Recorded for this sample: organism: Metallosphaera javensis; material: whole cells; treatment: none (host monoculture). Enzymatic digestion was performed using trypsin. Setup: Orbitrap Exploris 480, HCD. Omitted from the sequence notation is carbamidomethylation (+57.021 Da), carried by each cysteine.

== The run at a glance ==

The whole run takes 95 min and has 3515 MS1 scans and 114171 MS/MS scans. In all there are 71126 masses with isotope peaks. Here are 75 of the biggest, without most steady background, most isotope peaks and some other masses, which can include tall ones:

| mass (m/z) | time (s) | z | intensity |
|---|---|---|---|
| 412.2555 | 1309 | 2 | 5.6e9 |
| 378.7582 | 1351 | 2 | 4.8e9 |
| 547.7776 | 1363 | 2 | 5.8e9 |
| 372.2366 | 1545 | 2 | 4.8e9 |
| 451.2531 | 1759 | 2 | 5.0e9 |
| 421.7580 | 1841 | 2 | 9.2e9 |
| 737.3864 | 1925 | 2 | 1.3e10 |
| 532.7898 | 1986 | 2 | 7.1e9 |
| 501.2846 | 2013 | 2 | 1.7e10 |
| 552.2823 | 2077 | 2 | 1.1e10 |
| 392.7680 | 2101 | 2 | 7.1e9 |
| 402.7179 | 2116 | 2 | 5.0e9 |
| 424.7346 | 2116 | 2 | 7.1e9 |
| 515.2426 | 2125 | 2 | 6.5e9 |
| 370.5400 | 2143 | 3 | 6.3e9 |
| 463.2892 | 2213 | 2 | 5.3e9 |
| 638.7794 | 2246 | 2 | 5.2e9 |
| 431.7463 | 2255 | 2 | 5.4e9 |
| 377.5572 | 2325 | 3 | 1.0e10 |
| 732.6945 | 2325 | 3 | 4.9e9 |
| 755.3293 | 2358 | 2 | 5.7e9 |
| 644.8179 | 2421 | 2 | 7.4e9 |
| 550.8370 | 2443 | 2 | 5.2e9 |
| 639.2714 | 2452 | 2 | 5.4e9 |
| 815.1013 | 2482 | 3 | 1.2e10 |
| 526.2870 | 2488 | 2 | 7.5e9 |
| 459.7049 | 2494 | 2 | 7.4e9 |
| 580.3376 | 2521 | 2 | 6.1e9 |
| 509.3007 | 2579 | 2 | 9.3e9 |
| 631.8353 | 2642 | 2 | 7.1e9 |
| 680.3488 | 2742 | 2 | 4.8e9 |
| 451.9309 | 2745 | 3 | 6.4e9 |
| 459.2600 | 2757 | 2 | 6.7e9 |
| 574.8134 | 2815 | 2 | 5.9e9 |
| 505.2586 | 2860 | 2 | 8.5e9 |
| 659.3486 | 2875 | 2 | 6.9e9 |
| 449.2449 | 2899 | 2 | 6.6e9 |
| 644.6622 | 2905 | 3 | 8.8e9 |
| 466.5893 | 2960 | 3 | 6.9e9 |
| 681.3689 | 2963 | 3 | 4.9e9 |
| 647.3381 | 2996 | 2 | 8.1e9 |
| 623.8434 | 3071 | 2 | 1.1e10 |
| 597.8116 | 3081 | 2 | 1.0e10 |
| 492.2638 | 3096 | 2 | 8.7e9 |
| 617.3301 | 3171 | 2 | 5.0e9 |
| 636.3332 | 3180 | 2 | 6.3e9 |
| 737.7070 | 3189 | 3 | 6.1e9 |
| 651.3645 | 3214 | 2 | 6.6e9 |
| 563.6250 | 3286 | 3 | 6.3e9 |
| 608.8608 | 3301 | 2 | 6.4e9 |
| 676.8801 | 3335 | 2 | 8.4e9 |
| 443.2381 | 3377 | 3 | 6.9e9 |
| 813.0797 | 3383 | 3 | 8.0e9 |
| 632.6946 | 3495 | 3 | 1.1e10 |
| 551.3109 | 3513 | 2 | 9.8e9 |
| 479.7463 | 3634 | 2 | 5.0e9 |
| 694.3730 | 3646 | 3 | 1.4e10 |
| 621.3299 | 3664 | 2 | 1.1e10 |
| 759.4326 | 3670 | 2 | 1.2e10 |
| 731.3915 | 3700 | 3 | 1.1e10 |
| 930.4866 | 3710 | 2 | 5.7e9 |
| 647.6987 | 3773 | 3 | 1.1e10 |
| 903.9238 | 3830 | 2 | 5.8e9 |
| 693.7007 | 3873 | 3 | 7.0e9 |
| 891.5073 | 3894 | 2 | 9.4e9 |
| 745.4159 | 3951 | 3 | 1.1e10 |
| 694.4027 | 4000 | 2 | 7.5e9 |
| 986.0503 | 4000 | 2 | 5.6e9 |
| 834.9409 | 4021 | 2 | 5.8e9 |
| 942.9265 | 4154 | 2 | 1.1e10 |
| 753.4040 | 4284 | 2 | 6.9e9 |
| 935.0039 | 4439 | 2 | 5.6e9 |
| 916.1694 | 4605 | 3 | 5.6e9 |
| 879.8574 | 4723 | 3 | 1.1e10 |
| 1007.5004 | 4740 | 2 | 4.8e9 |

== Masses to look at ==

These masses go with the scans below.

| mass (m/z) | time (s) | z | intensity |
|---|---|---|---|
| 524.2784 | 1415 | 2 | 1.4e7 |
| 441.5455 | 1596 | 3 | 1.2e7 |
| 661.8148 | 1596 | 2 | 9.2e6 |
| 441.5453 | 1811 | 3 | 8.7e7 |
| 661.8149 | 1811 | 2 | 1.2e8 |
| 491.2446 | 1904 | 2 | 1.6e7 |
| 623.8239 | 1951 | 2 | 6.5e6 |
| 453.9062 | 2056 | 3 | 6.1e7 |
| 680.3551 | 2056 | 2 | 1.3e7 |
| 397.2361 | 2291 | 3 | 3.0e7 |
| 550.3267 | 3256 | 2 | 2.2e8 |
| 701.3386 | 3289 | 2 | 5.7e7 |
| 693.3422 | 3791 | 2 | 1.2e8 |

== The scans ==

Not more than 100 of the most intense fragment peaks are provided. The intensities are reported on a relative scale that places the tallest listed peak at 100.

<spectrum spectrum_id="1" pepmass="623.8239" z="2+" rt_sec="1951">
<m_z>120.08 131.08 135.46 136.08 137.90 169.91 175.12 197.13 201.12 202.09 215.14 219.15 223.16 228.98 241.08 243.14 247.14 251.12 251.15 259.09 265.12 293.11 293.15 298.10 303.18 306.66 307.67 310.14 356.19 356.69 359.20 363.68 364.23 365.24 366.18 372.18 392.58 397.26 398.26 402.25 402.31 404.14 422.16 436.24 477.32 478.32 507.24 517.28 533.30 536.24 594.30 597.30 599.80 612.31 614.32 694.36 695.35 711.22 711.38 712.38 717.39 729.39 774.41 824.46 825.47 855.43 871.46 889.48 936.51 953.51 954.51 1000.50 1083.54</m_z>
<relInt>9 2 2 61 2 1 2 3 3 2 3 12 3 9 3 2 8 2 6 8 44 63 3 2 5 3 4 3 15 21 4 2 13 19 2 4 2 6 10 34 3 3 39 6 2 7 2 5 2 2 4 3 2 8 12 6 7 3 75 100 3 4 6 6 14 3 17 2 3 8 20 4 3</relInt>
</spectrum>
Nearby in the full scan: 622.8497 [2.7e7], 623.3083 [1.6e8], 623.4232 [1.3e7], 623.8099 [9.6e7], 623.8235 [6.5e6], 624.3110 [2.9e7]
Peak assignments: 175.12 = y1, 533.30 = y5, 717.39 = y7, 359.20 = y7(2+), 774.41 = y8, 871.46 = y9, 436.24 = y9(2+), 1000.50 = y10, 247.14 = b2, 219.15 = a2, 120.08 = imm(F)
What it could be:
  FVEPGPSGSITR, probability 75%

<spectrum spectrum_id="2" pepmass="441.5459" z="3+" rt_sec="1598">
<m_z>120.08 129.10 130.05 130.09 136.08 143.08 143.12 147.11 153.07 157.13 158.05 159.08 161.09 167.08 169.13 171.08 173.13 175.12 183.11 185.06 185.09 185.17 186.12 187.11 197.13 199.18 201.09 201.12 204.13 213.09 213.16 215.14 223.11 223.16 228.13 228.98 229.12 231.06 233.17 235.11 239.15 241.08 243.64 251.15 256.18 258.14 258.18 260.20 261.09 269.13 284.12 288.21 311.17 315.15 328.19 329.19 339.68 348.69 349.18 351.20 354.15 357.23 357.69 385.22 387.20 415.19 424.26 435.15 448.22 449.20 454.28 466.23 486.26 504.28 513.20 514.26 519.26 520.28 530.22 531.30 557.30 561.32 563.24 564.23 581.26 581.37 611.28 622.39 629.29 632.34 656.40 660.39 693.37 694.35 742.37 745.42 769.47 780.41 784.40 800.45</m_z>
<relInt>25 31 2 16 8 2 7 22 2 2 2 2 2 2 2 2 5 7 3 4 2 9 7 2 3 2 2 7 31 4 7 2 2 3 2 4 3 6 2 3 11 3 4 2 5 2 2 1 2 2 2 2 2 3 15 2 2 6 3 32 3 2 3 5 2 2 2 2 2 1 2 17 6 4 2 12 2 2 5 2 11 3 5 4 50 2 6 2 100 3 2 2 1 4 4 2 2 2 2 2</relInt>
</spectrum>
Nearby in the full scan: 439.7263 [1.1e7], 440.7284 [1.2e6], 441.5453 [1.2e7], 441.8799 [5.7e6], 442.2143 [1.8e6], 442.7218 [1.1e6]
Peak assignments: 147.11 = y1, 204.13 = y2, 351.20 = y3, 466.23 = y4, 581.26 = y5, 694.35 = y6, 256.18 = b2, 385.22 = b3, 514.26 = b4, 629.29 = b5, 315.15 = b5(2+), 742.37 = b6, 129.10 = y1-H2O, 130.09 = y1-NH3, 186.12 = y2-H2O, 187.11 = y2-NH3, 448.22 = y4-H2O, 449.20 = y4-NH3, 563.24 = y5-H2O, 564.23 = y5-NH3, 239.15 = b2-NH3, 120.08 = b2-NH3(2+), 611.28 = b5-H2O, 357.23 = a3, 201.12 = internal-DL-CO, 229.12 = internal-DL, 231.06 = internal-DD, 415.19 = internal-REE, 435.15 = internal-DDFG, 530.22 = internal-REED
What it could be:
  VREEDLDDFGK, probability 99%

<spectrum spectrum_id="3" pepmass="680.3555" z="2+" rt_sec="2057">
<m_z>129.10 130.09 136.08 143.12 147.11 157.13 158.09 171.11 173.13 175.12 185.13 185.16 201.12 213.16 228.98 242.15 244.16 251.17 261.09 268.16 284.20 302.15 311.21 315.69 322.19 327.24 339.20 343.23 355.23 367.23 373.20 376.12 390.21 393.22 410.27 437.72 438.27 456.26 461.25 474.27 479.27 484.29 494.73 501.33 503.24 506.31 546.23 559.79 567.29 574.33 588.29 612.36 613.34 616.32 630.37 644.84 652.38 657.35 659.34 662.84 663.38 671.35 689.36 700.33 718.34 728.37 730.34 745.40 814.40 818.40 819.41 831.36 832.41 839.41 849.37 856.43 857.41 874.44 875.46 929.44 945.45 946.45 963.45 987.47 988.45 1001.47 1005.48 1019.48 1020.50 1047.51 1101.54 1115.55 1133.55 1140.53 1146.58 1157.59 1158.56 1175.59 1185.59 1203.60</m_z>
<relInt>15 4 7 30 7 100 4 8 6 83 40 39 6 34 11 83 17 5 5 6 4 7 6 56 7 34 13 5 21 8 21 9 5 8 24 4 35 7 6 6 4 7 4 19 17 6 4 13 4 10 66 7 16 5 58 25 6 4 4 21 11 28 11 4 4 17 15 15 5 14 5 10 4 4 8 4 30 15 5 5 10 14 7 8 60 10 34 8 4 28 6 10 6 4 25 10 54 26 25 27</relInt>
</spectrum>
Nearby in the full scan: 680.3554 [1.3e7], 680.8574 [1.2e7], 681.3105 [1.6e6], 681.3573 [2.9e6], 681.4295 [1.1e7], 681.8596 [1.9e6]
Peak assignments: 175.12 = y1, 501.33 = y4, 630.37 = y5, 745.40 = y6, 373.20 = y6(2+), 874.44 = y7, 437.72 = y7(2+), 1005.48 = y8, 503.24 = y8(2+), 559.79 = y9(2+), 1175.59 = y10, 588.29 = y10(2+), 644.84 = y11(2+), 185.13 = b2, 242.15 = b3, 355.23 = b4, 730.34 = b7, 1185.59 = b11, 158.09 = y1-NH3, 484.29 = y4-NH3, 612.36 = y5-H2O, 613.34 = y5-NH3, 728.37 = y6-NH3, 856.43 = y7-H2O, 857.41 = y7-NH3, 987.47 = y8-H2O, 988.45 = y8-NH3, 494.73 = y8-NH3(2+), 1101.54 = y9-NH3, 1158.56 = y10-NH3, 157.13 = a2, 327.24 = a4, 671.35 = p-H2O(2+), 143.12 = internal-IG-CO, 171.11 = internal-IG, 261.09 = internal-ME, 284.20 = internal-IGI, 302.15 = internal-GIM, 376.12 = internal-MED, 456.26 = internal-EGLR
What it could be:
  AIGIMEDEGLRR, probability 99%
Another precursor seems to contribute: VIVTQEDLATNR (2+, m/z 679.87): 213.16 = b2, 390.21 = y3, 461.25 = y4, 574.33 = y5, 689.36 = y6, 818.40 = y7, 946.45 = y8, 1047.51 = y9, 1146.58 = y10

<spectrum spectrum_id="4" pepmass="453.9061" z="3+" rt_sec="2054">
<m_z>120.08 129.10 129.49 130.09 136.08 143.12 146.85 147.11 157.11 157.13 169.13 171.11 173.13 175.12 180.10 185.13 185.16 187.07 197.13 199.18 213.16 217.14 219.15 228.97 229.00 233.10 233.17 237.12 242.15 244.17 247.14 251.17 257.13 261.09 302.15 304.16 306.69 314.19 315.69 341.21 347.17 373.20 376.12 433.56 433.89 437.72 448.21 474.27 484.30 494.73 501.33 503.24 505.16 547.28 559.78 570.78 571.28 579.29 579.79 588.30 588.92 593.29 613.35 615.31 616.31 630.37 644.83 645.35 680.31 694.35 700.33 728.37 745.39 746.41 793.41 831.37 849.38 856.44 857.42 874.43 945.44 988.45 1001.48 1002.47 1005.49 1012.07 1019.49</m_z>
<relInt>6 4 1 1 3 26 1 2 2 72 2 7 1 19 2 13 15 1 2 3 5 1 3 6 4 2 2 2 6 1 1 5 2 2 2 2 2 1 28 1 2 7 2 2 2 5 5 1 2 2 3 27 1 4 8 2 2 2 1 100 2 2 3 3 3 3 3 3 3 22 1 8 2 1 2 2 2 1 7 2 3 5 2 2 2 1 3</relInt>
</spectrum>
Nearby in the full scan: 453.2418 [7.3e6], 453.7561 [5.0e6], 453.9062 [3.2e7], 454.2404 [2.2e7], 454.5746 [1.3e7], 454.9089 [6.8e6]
The same neutral mass as scan 3, at another charge and at about the same time. Recurring here: that scan's y6(2+), y7, y7(2+), y8, y8(2+), y9(2+), y10(2+) and y11(2+).
Peak assignments: 175.12 = y1, 501.33 = y4, 251.17 = y4(2+), 630.37 = y5, 315.69 = y5(2+), 745.39 = y6, 373.20 = y6(2+), 874.43 = y7, 437.72 = y7(2+), 1005.49 = y8, 503.24 = y8(2+), 559.78 = y9(2+), 588.30 = y10(2+), 644.83 = y11(2+), 185.13 = b2, 242.15 = b3, 615.31 = b6, 157.11 = y1-H2O, 314.19 = y2-NH3, 484.30 = y4-NH3, 613.35 = y5-NH3, 306.69 = y5-H2O(2+), 728.37 = y6-NH3, 857.42 = y7-NH3, 988.45 = y8-NH3, 494.73 = y8-NH3(2+), 579.29 = y10-H2O(2+), 579.79 = y10-NH3(2+), 157.13 = a2, 143.12 = internal-IG-CO, 171.11 = internal-IG, 187.07 = internal-EG, 233.10 = internal-ME-CO, 261.09 = internal-ME, 302.15 = internal-GIM, 376.12 = internal-MED, 505.16 = internal-MEDE
What it could be:
  AIGIMEDEGLRR, probability 99%

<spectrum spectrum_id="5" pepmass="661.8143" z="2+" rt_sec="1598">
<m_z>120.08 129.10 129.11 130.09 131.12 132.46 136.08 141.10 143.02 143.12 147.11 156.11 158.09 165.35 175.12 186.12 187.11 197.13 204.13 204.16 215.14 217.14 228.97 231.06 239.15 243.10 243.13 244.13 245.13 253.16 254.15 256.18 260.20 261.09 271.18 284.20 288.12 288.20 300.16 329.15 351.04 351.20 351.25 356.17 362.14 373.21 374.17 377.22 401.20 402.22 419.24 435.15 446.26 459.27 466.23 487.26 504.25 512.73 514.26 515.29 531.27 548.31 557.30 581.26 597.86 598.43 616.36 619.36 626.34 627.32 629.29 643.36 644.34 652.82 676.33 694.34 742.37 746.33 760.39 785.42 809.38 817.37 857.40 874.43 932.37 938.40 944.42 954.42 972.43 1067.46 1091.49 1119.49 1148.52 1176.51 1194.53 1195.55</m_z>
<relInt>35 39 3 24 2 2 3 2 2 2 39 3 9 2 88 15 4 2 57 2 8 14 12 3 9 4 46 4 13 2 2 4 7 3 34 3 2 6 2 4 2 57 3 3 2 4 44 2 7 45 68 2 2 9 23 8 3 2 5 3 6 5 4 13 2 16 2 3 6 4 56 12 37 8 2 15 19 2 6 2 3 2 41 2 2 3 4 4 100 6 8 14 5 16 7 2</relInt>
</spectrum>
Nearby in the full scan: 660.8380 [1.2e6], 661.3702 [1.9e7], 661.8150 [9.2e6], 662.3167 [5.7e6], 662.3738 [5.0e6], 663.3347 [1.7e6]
The same neutral mass as scan 2, in a different charge state and at about the same time. Shared peaks include scan 2's b5, b6, y1, y2, y3, y4, y5 and y6.
Peak assignments: 147.11 = y1, 204.13 = y2, 351.20 = y3, 466.23 = y4, 581.26 = y5, 694.34 = y6, 809.38 = y7, 938.40 = y8, 1067.46 = y9, 256.18 = b2, 514.26 = b4, 629.29 = b5, 742.37 = b6, 857.40 = b7, 972.43 = b8, 1119.49 = b9, 1176.51 = b10, 129.10 = y1-H2O, 130.09 = y1-NH3, 186.12 = y2-H2O, 187.11 = y2-NH3, 676.33 = y6-H2O, 239.15 = b2-NH3, 954.42 = b8-H2O, 1091.49 = a9, 1148.52 = a10, 652.82 = p-H2O(2+), 231.06 = internal-DD, 435.15 = internal-DDFG, 120.08 = imm(F), 129.11 = imm(R)
What it could be:
  VREEDLDDFGK, probability 99%

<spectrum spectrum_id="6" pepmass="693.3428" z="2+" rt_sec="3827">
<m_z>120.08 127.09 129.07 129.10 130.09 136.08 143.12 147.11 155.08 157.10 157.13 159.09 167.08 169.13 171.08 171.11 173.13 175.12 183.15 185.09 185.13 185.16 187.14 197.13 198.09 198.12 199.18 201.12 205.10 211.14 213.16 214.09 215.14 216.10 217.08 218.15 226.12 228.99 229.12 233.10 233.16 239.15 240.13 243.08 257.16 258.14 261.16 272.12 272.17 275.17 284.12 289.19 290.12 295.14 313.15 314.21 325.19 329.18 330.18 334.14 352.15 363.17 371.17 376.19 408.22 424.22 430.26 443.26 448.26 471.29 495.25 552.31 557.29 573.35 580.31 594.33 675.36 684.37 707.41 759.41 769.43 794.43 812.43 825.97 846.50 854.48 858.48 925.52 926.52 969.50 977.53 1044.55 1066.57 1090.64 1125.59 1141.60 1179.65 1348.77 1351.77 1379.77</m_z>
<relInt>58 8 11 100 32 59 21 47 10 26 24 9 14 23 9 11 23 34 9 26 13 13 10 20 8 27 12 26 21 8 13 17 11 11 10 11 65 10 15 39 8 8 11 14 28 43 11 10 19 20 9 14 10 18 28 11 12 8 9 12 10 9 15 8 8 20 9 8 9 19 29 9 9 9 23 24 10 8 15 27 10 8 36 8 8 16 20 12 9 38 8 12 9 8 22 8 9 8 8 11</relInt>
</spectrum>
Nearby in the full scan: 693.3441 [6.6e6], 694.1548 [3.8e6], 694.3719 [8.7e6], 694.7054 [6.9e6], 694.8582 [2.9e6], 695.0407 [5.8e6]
Peak assignments: 147.11 = y1, 424.22 = y4, 495.25 = y5, 594.33 = y6, 707.41 = y7, 854.48 = y8, 969.50 = y9, 1125.59 = y11, 129.10 = y1-H2O, 130.09 = y1-NH3, 243.08 = b2-H2O, 233.10 = a2, 290.12 = a3, 272.12 = internal-GVD, 376.19 = internal-DFL, 120.08 = imm(F), 136.08 = imm(Y)
What it could be:
  EMGVDFLVAGGYK, probability 99%

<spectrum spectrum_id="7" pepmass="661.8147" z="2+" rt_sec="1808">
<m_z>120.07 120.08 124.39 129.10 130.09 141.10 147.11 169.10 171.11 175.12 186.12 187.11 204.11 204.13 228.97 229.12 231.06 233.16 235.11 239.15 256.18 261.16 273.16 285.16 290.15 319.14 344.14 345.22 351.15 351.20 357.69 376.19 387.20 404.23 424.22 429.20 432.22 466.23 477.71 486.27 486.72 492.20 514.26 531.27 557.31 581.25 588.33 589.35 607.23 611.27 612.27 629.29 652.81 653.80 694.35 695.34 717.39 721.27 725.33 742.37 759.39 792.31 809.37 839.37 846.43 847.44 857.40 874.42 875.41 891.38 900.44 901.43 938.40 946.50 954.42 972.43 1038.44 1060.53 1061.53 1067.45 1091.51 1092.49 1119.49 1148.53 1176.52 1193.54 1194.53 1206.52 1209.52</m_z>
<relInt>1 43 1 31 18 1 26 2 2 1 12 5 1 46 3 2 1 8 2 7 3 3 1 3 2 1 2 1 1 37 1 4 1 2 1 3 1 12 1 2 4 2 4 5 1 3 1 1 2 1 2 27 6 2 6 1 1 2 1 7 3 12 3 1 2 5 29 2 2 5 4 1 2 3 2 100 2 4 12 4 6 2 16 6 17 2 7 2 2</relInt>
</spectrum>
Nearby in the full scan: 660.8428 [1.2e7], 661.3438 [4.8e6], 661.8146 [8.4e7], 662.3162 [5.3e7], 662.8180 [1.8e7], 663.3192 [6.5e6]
Same precursor as scan 5, but 4 min later. The peaks in common include that scan's y2, y3, y4, y5, y6, y7, y8 and y9.
Peak assignments: 147.11 = y1, 204.13 = y2, 351.20 = y3, 466.23 = y4, 581.25 = y5, 694.35 = y6, 809.37 = y7, 938.40 = y8, 1067.45 = y9, 256.18 = b2, 514.26 = b4, 629.29 = b5, 742.37 = b6, 857.40 = b7, 429.20 = b7(2+), 972.43 = b8, 486.72 = b8(2+), 1119.49 = b9, 1176.52 = b10, 129.10 = y1-H2O, 130.09 = y1-NH3, 186.12 = y2-H2O, 187.11 = y2-NH3, 1206.52 = y10-NH3, 239.15 = b2-NH3, 611.27 = b5-H2O, 954.42 = b8-H2O, 477.71 = b8-H2O(2+), 486.27 = a4, 1091.51 = a9, 1148.53 = a10, 652.81 = p-H2O(2+), 229.12 = internal-DL, 231.06 = internal-DD, 344.14 = internal-DLD, 120.08 = imm(F)
What it could be:
  VREEDLDDFGK, probability 99%

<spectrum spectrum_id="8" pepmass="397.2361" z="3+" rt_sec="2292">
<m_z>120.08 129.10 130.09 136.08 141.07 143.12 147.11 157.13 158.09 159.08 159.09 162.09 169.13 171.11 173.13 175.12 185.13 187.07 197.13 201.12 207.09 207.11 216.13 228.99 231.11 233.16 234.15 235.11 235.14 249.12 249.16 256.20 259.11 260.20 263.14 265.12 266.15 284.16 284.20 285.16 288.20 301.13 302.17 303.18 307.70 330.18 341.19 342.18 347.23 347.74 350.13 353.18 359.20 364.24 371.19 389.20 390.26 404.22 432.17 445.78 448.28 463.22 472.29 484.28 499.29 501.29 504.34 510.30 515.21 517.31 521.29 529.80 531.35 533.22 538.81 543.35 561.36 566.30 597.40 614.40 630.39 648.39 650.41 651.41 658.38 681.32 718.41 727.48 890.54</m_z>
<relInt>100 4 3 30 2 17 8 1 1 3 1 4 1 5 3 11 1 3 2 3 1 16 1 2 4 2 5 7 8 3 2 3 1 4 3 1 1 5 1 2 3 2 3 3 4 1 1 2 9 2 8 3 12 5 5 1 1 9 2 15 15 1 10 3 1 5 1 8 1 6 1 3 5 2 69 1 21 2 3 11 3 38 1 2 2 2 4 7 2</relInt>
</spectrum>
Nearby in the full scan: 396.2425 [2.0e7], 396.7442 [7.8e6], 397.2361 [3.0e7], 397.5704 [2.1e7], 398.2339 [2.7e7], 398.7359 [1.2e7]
Peak assignments: 175.12 = y1, 359.20 = y3, 472.29 = y4, 614.40 = y5, 307.70 = y5(2+), 727.48 = y6, 364.24 = y6(2+), 890.54 = y7, 445.78 = y7(2+), 510.30 = y8(2+), 538.81 = y9(2+), 171.11 = b2, 463.22 = b4, 718.41 = b6, 158.09 = y1-NH3, 341.19 = y3-H2O, 342.18 = y3-NH3, 501.29 = y8-H2O(2+), 529.80 = y9-H2O(2+), 143.12 = a2, 350.13 = internal-GEY, 136.08 = imm(Y)
What it could be:
  LGEYLK[Methyl]LPSR, probability 90%

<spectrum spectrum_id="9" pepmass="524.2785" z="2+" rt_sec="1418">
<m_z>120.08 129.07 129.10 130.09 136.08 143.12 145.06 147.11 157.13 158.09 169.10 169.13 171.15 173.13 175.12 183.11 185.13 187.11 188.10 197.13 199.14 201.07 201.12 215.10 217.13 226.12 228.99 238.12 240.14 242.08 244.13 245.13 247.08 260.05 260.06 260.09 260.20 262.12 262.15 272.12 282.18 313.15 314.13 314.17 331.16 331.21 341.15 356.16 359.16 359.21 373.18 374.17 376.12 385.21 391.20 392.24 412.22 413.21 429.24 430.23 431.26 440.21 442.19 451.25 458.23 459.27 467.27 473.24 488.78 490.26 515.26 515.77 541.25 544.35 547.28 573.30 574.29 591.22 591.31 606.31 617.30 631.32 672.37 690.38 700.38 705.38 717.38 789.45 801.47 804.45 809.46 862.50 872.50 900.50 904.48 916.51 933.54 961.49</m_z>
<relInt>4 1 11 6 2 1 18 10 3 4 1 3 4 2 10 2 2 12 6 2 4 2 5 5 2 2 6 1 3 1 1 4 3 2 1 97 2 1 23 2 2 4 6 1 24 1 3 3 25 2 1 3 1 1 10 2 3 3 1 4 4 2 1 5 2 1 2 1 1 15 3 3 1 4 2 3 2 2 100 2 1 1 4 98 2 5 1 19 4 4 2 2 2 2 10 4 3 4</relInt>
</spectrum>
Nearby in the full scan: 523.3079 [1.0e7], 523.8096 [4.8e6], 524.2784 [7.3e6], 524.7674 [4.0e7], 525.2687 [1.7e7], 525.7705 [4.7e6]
Peak assignments: 147.11 = y1, 260.20 = y2, 431.26 = y4, 544.35 = y5, 916.51 = y8, 247.08 = b2, 376.12 = b3, 617.30 = b5, 129.10 = y1-H2O, 130.09 = y1-NH3, 392.24 = y7-H2O(2+), 515.77 = p-NH3(2+)
What it could be:
  MDEKIGNLK, probability 90%

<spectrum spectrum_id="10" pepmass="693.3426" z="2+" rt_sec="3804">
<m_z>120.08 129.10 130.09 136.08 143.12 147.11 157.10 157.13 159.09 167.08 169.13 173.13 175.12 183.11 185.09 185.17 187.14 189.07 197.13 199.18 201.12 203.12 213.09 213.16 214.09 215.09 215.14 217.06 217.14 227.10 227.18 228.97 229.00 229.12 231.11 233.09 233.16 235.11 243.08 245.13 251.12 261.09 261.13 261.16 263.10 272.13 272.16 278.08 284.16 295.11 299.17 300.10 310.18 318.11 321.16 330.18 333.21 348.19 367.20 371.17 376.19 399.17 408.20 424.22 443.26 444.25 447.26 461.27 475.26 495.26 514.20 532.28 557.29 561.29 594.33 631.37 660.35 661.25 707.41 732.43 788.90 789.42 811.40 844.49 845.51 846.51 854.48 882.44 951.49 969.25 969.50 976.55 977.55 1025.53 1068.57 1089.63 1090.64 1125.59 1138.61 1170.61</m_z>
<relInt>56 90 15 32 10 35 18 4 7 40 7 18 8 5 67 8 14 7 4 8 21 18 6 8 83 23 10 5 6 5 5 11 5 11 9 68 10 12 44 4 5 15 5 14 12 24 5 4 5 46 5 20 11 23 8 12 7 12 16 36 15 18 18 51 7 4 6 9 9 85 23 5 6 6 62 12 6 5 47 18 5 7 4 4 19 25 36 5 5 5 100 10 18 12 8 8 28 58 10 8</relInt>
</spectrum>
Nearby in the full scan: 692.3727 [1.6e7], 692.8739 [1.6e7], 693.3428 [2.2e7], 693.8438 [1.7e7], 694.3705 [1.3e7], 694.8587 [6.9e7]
Same precursor as scan 6 and at about the same time. Recurring here: scan 6's y1, y4, y5, y6, y7, y8, y9 and y11.
Peak assignments: 147.11 = y1, 310.18 = y2, 367.20 = y3, 424.22 = y4, 495.26 = y5, 594.33 = y6, 707.41 = y7, 854.48 = y8, 969.50 = y9, 1068.57 = y10, 1125.59 = y11, 261.09 = b2, 318.11 = b3, 129.10 = y1-H2O, 130.09 = y1-NH3, 951.49 = y9-H2O, 243.08 = b2-H2O, 300.10 = b3-H2O, 399.17 = b4-H2O, 514.20 = b5-H2O, 233.09 = a2, 157.10 = internal-GV, 185.17 = internal-LV-CO, 189.07 = internal-MG, 213.16 = internal-LV, 235.11 = internal-DF-CO, 261.16 = internal-FL, 263.10 = internal-DF, 376.19 = internal-DFL, 475.26 = internal-VDFL, 120.08 = imm(F), 136.08 = imm(Y)
What it could be:
  EMGVDFLVAGGYK, probability 99%

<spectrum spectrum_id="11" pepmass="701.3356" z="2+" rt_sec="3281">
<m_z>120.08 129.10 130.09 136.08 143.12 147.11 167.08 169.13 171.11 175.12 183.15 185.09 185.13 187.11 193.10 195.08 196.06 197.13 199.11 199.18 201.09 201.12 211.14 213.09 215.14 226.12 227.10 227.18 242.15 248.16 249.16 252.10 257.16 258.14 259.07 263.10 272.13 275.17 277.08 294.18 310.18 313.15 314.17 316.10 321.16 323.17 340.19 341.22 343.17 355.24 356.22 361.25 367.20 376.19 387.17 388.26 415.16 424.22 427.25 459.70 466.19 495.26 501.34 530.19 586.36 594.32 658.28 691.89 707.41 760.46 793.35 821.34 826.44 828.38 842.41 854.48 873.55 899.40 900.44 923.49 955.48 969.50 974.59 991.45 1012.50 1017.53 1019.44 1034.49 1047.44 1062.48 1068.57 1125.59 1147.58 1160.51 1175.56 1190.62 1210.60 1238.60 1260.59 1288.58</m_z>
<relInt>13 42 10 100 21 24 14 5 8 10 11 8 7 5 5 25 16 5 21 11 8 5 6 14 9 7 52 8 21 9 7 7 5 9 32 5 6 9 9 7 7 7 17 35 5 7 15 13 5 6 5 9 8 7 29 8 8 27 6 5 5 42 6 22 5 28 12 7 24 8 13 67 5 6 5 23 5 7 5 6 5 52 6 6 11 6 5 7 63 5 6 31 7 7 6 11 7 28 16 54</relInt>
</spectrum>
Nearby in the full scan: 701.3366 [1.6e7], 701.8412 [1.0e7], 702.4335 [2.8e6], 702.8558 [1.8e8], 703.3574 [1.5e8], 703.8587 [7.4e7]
Relative to scan 6, this peptide measures about 15.99 Da heavier. The peaks in common include that scan's y1, y4, y5, y6, y7, y8, y9 and y11.
Peak assignments: 147.11 = y1, 310.18 = y2, 367.20 = y3, 424.22 = y4, 495.26 = y5, 594.32 = y6, 707.41 = y7, 854.48 = y8, 969.50 = y9, 1068.57 = y10, 1125.59 = y11, 277.08 = b2, 129.10 = y1-H2O, 130.09 = y1-NH3, 213.09 = b2-CH4SO, 259.07 = b2-H2O, 316.10 = b3-H2O, 415.16 = b4-H2O, 530.19 = b5-H2O, 272.13 = internal-GVD, 376.19 = internal-DFL, 120.08 = imm(F), 136.08 = imm(Y)
What it could be:
  EM[Oxidation]GVDFLVAGGYK, probability 90%

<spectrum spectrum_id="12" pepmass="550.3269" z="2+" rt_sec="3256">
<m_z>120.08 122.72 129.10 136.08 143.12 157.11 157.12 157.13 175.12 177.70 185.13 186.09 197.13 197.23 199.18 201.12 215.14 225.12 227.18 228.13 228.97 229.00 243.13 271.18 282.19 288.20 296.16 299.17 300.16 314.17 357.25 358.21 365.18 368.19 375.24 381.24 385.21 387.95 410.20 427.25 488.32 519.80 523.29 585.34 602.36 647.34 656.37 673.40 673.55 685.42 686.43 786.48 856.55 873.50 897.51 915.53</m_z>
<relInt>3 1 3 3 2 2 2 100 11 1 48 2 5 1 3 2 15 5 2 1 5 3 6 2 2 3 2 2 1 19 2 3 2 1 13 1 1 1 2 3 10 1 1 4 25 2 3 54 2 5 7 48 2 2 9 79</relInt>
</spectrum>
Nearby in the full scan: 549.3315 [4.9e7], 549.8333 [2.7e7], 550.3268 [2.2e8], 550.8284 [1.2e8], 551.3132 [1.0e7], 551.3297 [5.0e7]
Peak assignments: 175.12 = y1, 288.20 = y2, 375.24 = y3, 488.32 = y4, 602.36 = y5, 673.40 = y6, 786.48 = y7, 915.53 = y8, 185.13 = b2, 314.17 = b3, 427.25 = b4, 157.11 = y1-H2O, 271.18 = y2-NH3, 358.21 = y3-NH3, 585.34 = y5-NH3, 656.37 = y6-NH3, 897.51 = y8-H2O, 296.16 = b3-H2O, 157.13 = a2, 186.09 = internal-AN, 201.12 = internal-LS, 215.14 = internal-IE-CO, 225.12 = internal-IE-H2O, 228.13 = internal-NL, 243.13 = internal-IE, 299.17 = internal-LAN
What it could be:
  AIELANLSLR, probability 99%

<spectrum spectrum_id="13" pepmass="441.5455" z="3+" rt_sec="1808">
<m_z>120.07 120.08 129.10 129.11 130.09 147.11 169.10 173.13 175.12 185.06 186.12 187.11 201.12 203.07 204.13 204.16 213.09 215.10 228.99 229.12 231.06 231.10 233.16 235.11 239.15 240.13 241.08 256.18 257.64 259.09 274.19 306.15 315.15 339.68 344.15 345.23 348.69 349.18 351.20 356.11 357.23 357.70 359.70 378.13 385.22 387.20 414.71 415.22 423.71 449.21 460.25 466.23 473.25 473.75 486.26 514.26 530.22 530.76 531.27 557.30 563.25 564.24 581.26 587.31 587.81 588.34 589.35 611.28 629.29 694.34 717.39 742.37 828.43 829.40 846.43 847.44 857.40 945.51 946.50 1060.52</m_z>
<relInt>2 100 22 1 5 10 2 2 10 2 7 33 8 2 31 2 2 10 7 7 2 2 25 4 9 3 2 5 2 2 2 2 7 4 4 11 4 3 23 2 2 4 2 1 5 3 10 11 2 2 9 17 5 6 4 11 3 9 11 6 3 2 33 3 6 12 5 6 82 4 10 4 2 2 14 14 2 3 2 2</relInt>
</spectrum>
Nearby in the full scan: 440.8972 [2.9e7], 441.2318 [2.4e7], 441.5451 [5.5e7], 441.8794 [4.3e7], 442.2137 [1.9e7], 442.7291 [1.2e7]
The same neutral mass as scan 7, at another charge and at about the same time. Recurring here: scan 7's b6, b7, y1, y2, y3, y4, y5 and y6.
Peak assignments: 147.11 = y1, 204.13 = y2, 351.20 = y3, 466.23 = y4, 581.26 = y5, 694.34 = y6, 256.18 = b2, 385.22 = b3, 514.26 = b4, 257.64 = b4(2+), 629.29 = b5, 315.15 = b5(2+), 742.37 = b6, 857.40 = b7, 129.10 = y1-H2O, 130.09 = y1-NH3, 186.12 = y2-H2O, 187.11 = y2-NH3, 563.25 = y5-H2O, 564.24 = y5-NH3, 239.15 = b2-NH3, 120.08 = b2-NH3(2+), 611.28 = b5-H2O, 306.15 = b5-H2O(2+), 486.26 = a4, 829.40 = a7, 201.12 = internal-DL-CO, 203.07 = internal-DD-CO, 229.12 = internal-DL, 231.06 = internal-DD, 231.10 = internal-EE-CO, 241.08 = internal-EE-H2O, 259.09 = internal-EE, 344.15 = internal-DLD, 378.13 = internal-DDF, 530.22 = internal-REED, 129.11 = imm(R)
What it could be:
  VREEDLDDFGK, probability 99%

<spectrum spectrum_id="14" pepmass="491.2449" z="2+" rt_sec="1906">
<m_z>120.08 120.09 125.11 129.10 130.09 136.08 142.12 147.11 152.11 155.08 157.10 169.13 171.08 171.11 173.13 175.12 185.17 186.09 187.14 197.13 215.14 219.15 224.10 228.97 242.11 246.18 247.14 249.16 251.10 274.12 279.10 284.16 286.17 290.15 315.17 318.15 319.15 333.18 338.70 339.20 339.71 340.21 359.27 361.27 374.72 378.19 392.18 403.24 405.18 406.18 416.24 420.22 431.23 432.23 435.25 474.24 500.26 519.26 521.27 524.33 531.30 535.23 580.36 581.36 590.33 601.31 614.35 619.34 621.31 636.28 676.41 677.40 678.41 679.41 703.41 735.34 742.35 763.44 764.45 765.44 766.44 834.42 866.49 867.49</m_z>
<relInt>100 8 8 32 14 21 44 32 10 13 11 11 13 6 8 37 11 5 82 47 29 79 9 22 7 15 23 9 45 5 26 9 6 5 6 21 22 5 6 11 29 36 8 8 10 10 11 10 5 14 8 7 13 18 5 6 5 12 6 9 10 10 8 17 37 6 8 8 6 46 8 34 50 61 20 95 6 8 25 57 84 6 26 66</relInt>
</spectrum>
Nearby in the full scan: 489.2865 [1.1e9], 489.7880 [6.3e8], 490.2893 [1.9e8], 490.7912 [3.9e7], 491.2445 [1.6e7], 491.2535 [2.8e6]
Peak assignments: 175.12 = y1, 290.15 = y2, 535.23 = y4, 636.28 = y5, 735.34 = y6, 834.42 = y7, 247.14 = b2, 219.15 = a2, 315.17 = internal-VTN, 120.08 = imm(F)
What it could be:
  FVVTNMDR, probability 99%

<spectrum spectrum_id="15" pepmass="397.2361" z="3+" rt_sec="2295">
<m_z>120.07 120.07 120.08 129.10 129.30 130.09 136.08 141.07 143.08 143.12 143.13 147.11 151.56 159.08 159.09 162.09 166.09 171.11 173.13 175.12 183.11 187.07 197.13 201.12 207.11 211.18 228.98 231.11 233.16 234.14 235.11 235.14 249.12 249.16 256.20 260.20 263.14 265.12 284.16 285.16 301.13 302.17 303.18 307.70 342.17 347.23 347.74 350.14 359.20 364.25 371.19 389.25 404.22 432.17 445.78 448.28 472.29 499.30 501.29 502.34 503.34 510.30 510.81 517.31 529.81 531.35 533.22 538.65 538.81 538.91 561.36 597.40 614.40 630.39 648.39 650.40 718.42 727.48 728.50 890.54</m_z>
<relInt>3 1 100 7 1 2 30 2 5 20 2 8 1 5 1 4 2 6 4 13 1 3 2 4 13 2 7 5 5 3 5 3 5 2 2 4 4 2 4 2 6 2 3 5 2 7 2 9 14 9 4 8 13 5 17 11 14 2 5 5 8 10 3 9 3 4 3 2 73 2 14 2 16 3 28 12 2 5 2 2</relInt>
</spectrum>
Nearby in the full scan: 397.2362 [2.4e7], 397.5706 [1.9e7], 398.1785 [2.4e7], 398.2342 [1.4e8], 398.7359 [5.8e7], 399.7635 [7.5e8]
Same precursor as scan 8 and at about the same time. Shared peaks include that scan's y5, y5(2+), y6, y6(2+), y7, y7(2+), y8(2+) and y9(2+).
Peak assignments: 175.12 = y1, 359.20 = y3, 472.29 = y4, 614.40 = y5, 307.70 = y5(2+), 727.48 = y6, 364.25 = y6(2+), 890.54 = y7, 445.78 = y7(2+), 510.30 = y8(2+), 538.81 = y9(2+), 171.11 = b2, 718.42 = b6, 342.17 = y3-NH3, 501.29 = y8-H2O(2+), 529.81 = y9-H2O(2+), 143.12 = a2, 350.14 = internal-GEY, 136.08 = imm(Y)
What it could be:
  LGEYLK[Methyl]LPSR, probability 90%

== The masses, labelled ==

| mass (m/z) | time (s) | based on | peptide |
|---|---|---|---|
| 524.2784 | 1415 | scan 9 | MDEKIGNLK |
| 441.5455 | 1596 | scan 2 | VREEDLDDFGK |
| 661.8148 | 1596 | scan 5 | VREEDLDDFGK |
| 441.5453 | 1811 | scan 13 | VREEDLDDFGK |
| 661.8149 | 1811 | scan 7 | VREEDLDDFGK |
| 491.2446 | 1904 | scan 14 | FVVTNMDR |
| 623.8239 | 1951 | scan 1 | FVEPGPSGSITR (uncertain) |
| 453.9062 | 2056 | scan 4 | AIGIMEDEGLRR |
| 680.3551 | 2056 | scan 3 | AIGIMEDEGLRR |
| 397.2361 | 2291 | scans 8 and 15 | LGEYLK[Methyl]LPSR |
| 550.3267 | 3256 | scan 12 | AIELANLSLR |
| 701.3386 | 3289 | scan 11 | EM[Oxidation]GVDFLVAGGYK |
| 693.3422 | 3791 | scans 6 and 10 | EMGVDFLVAGGYK |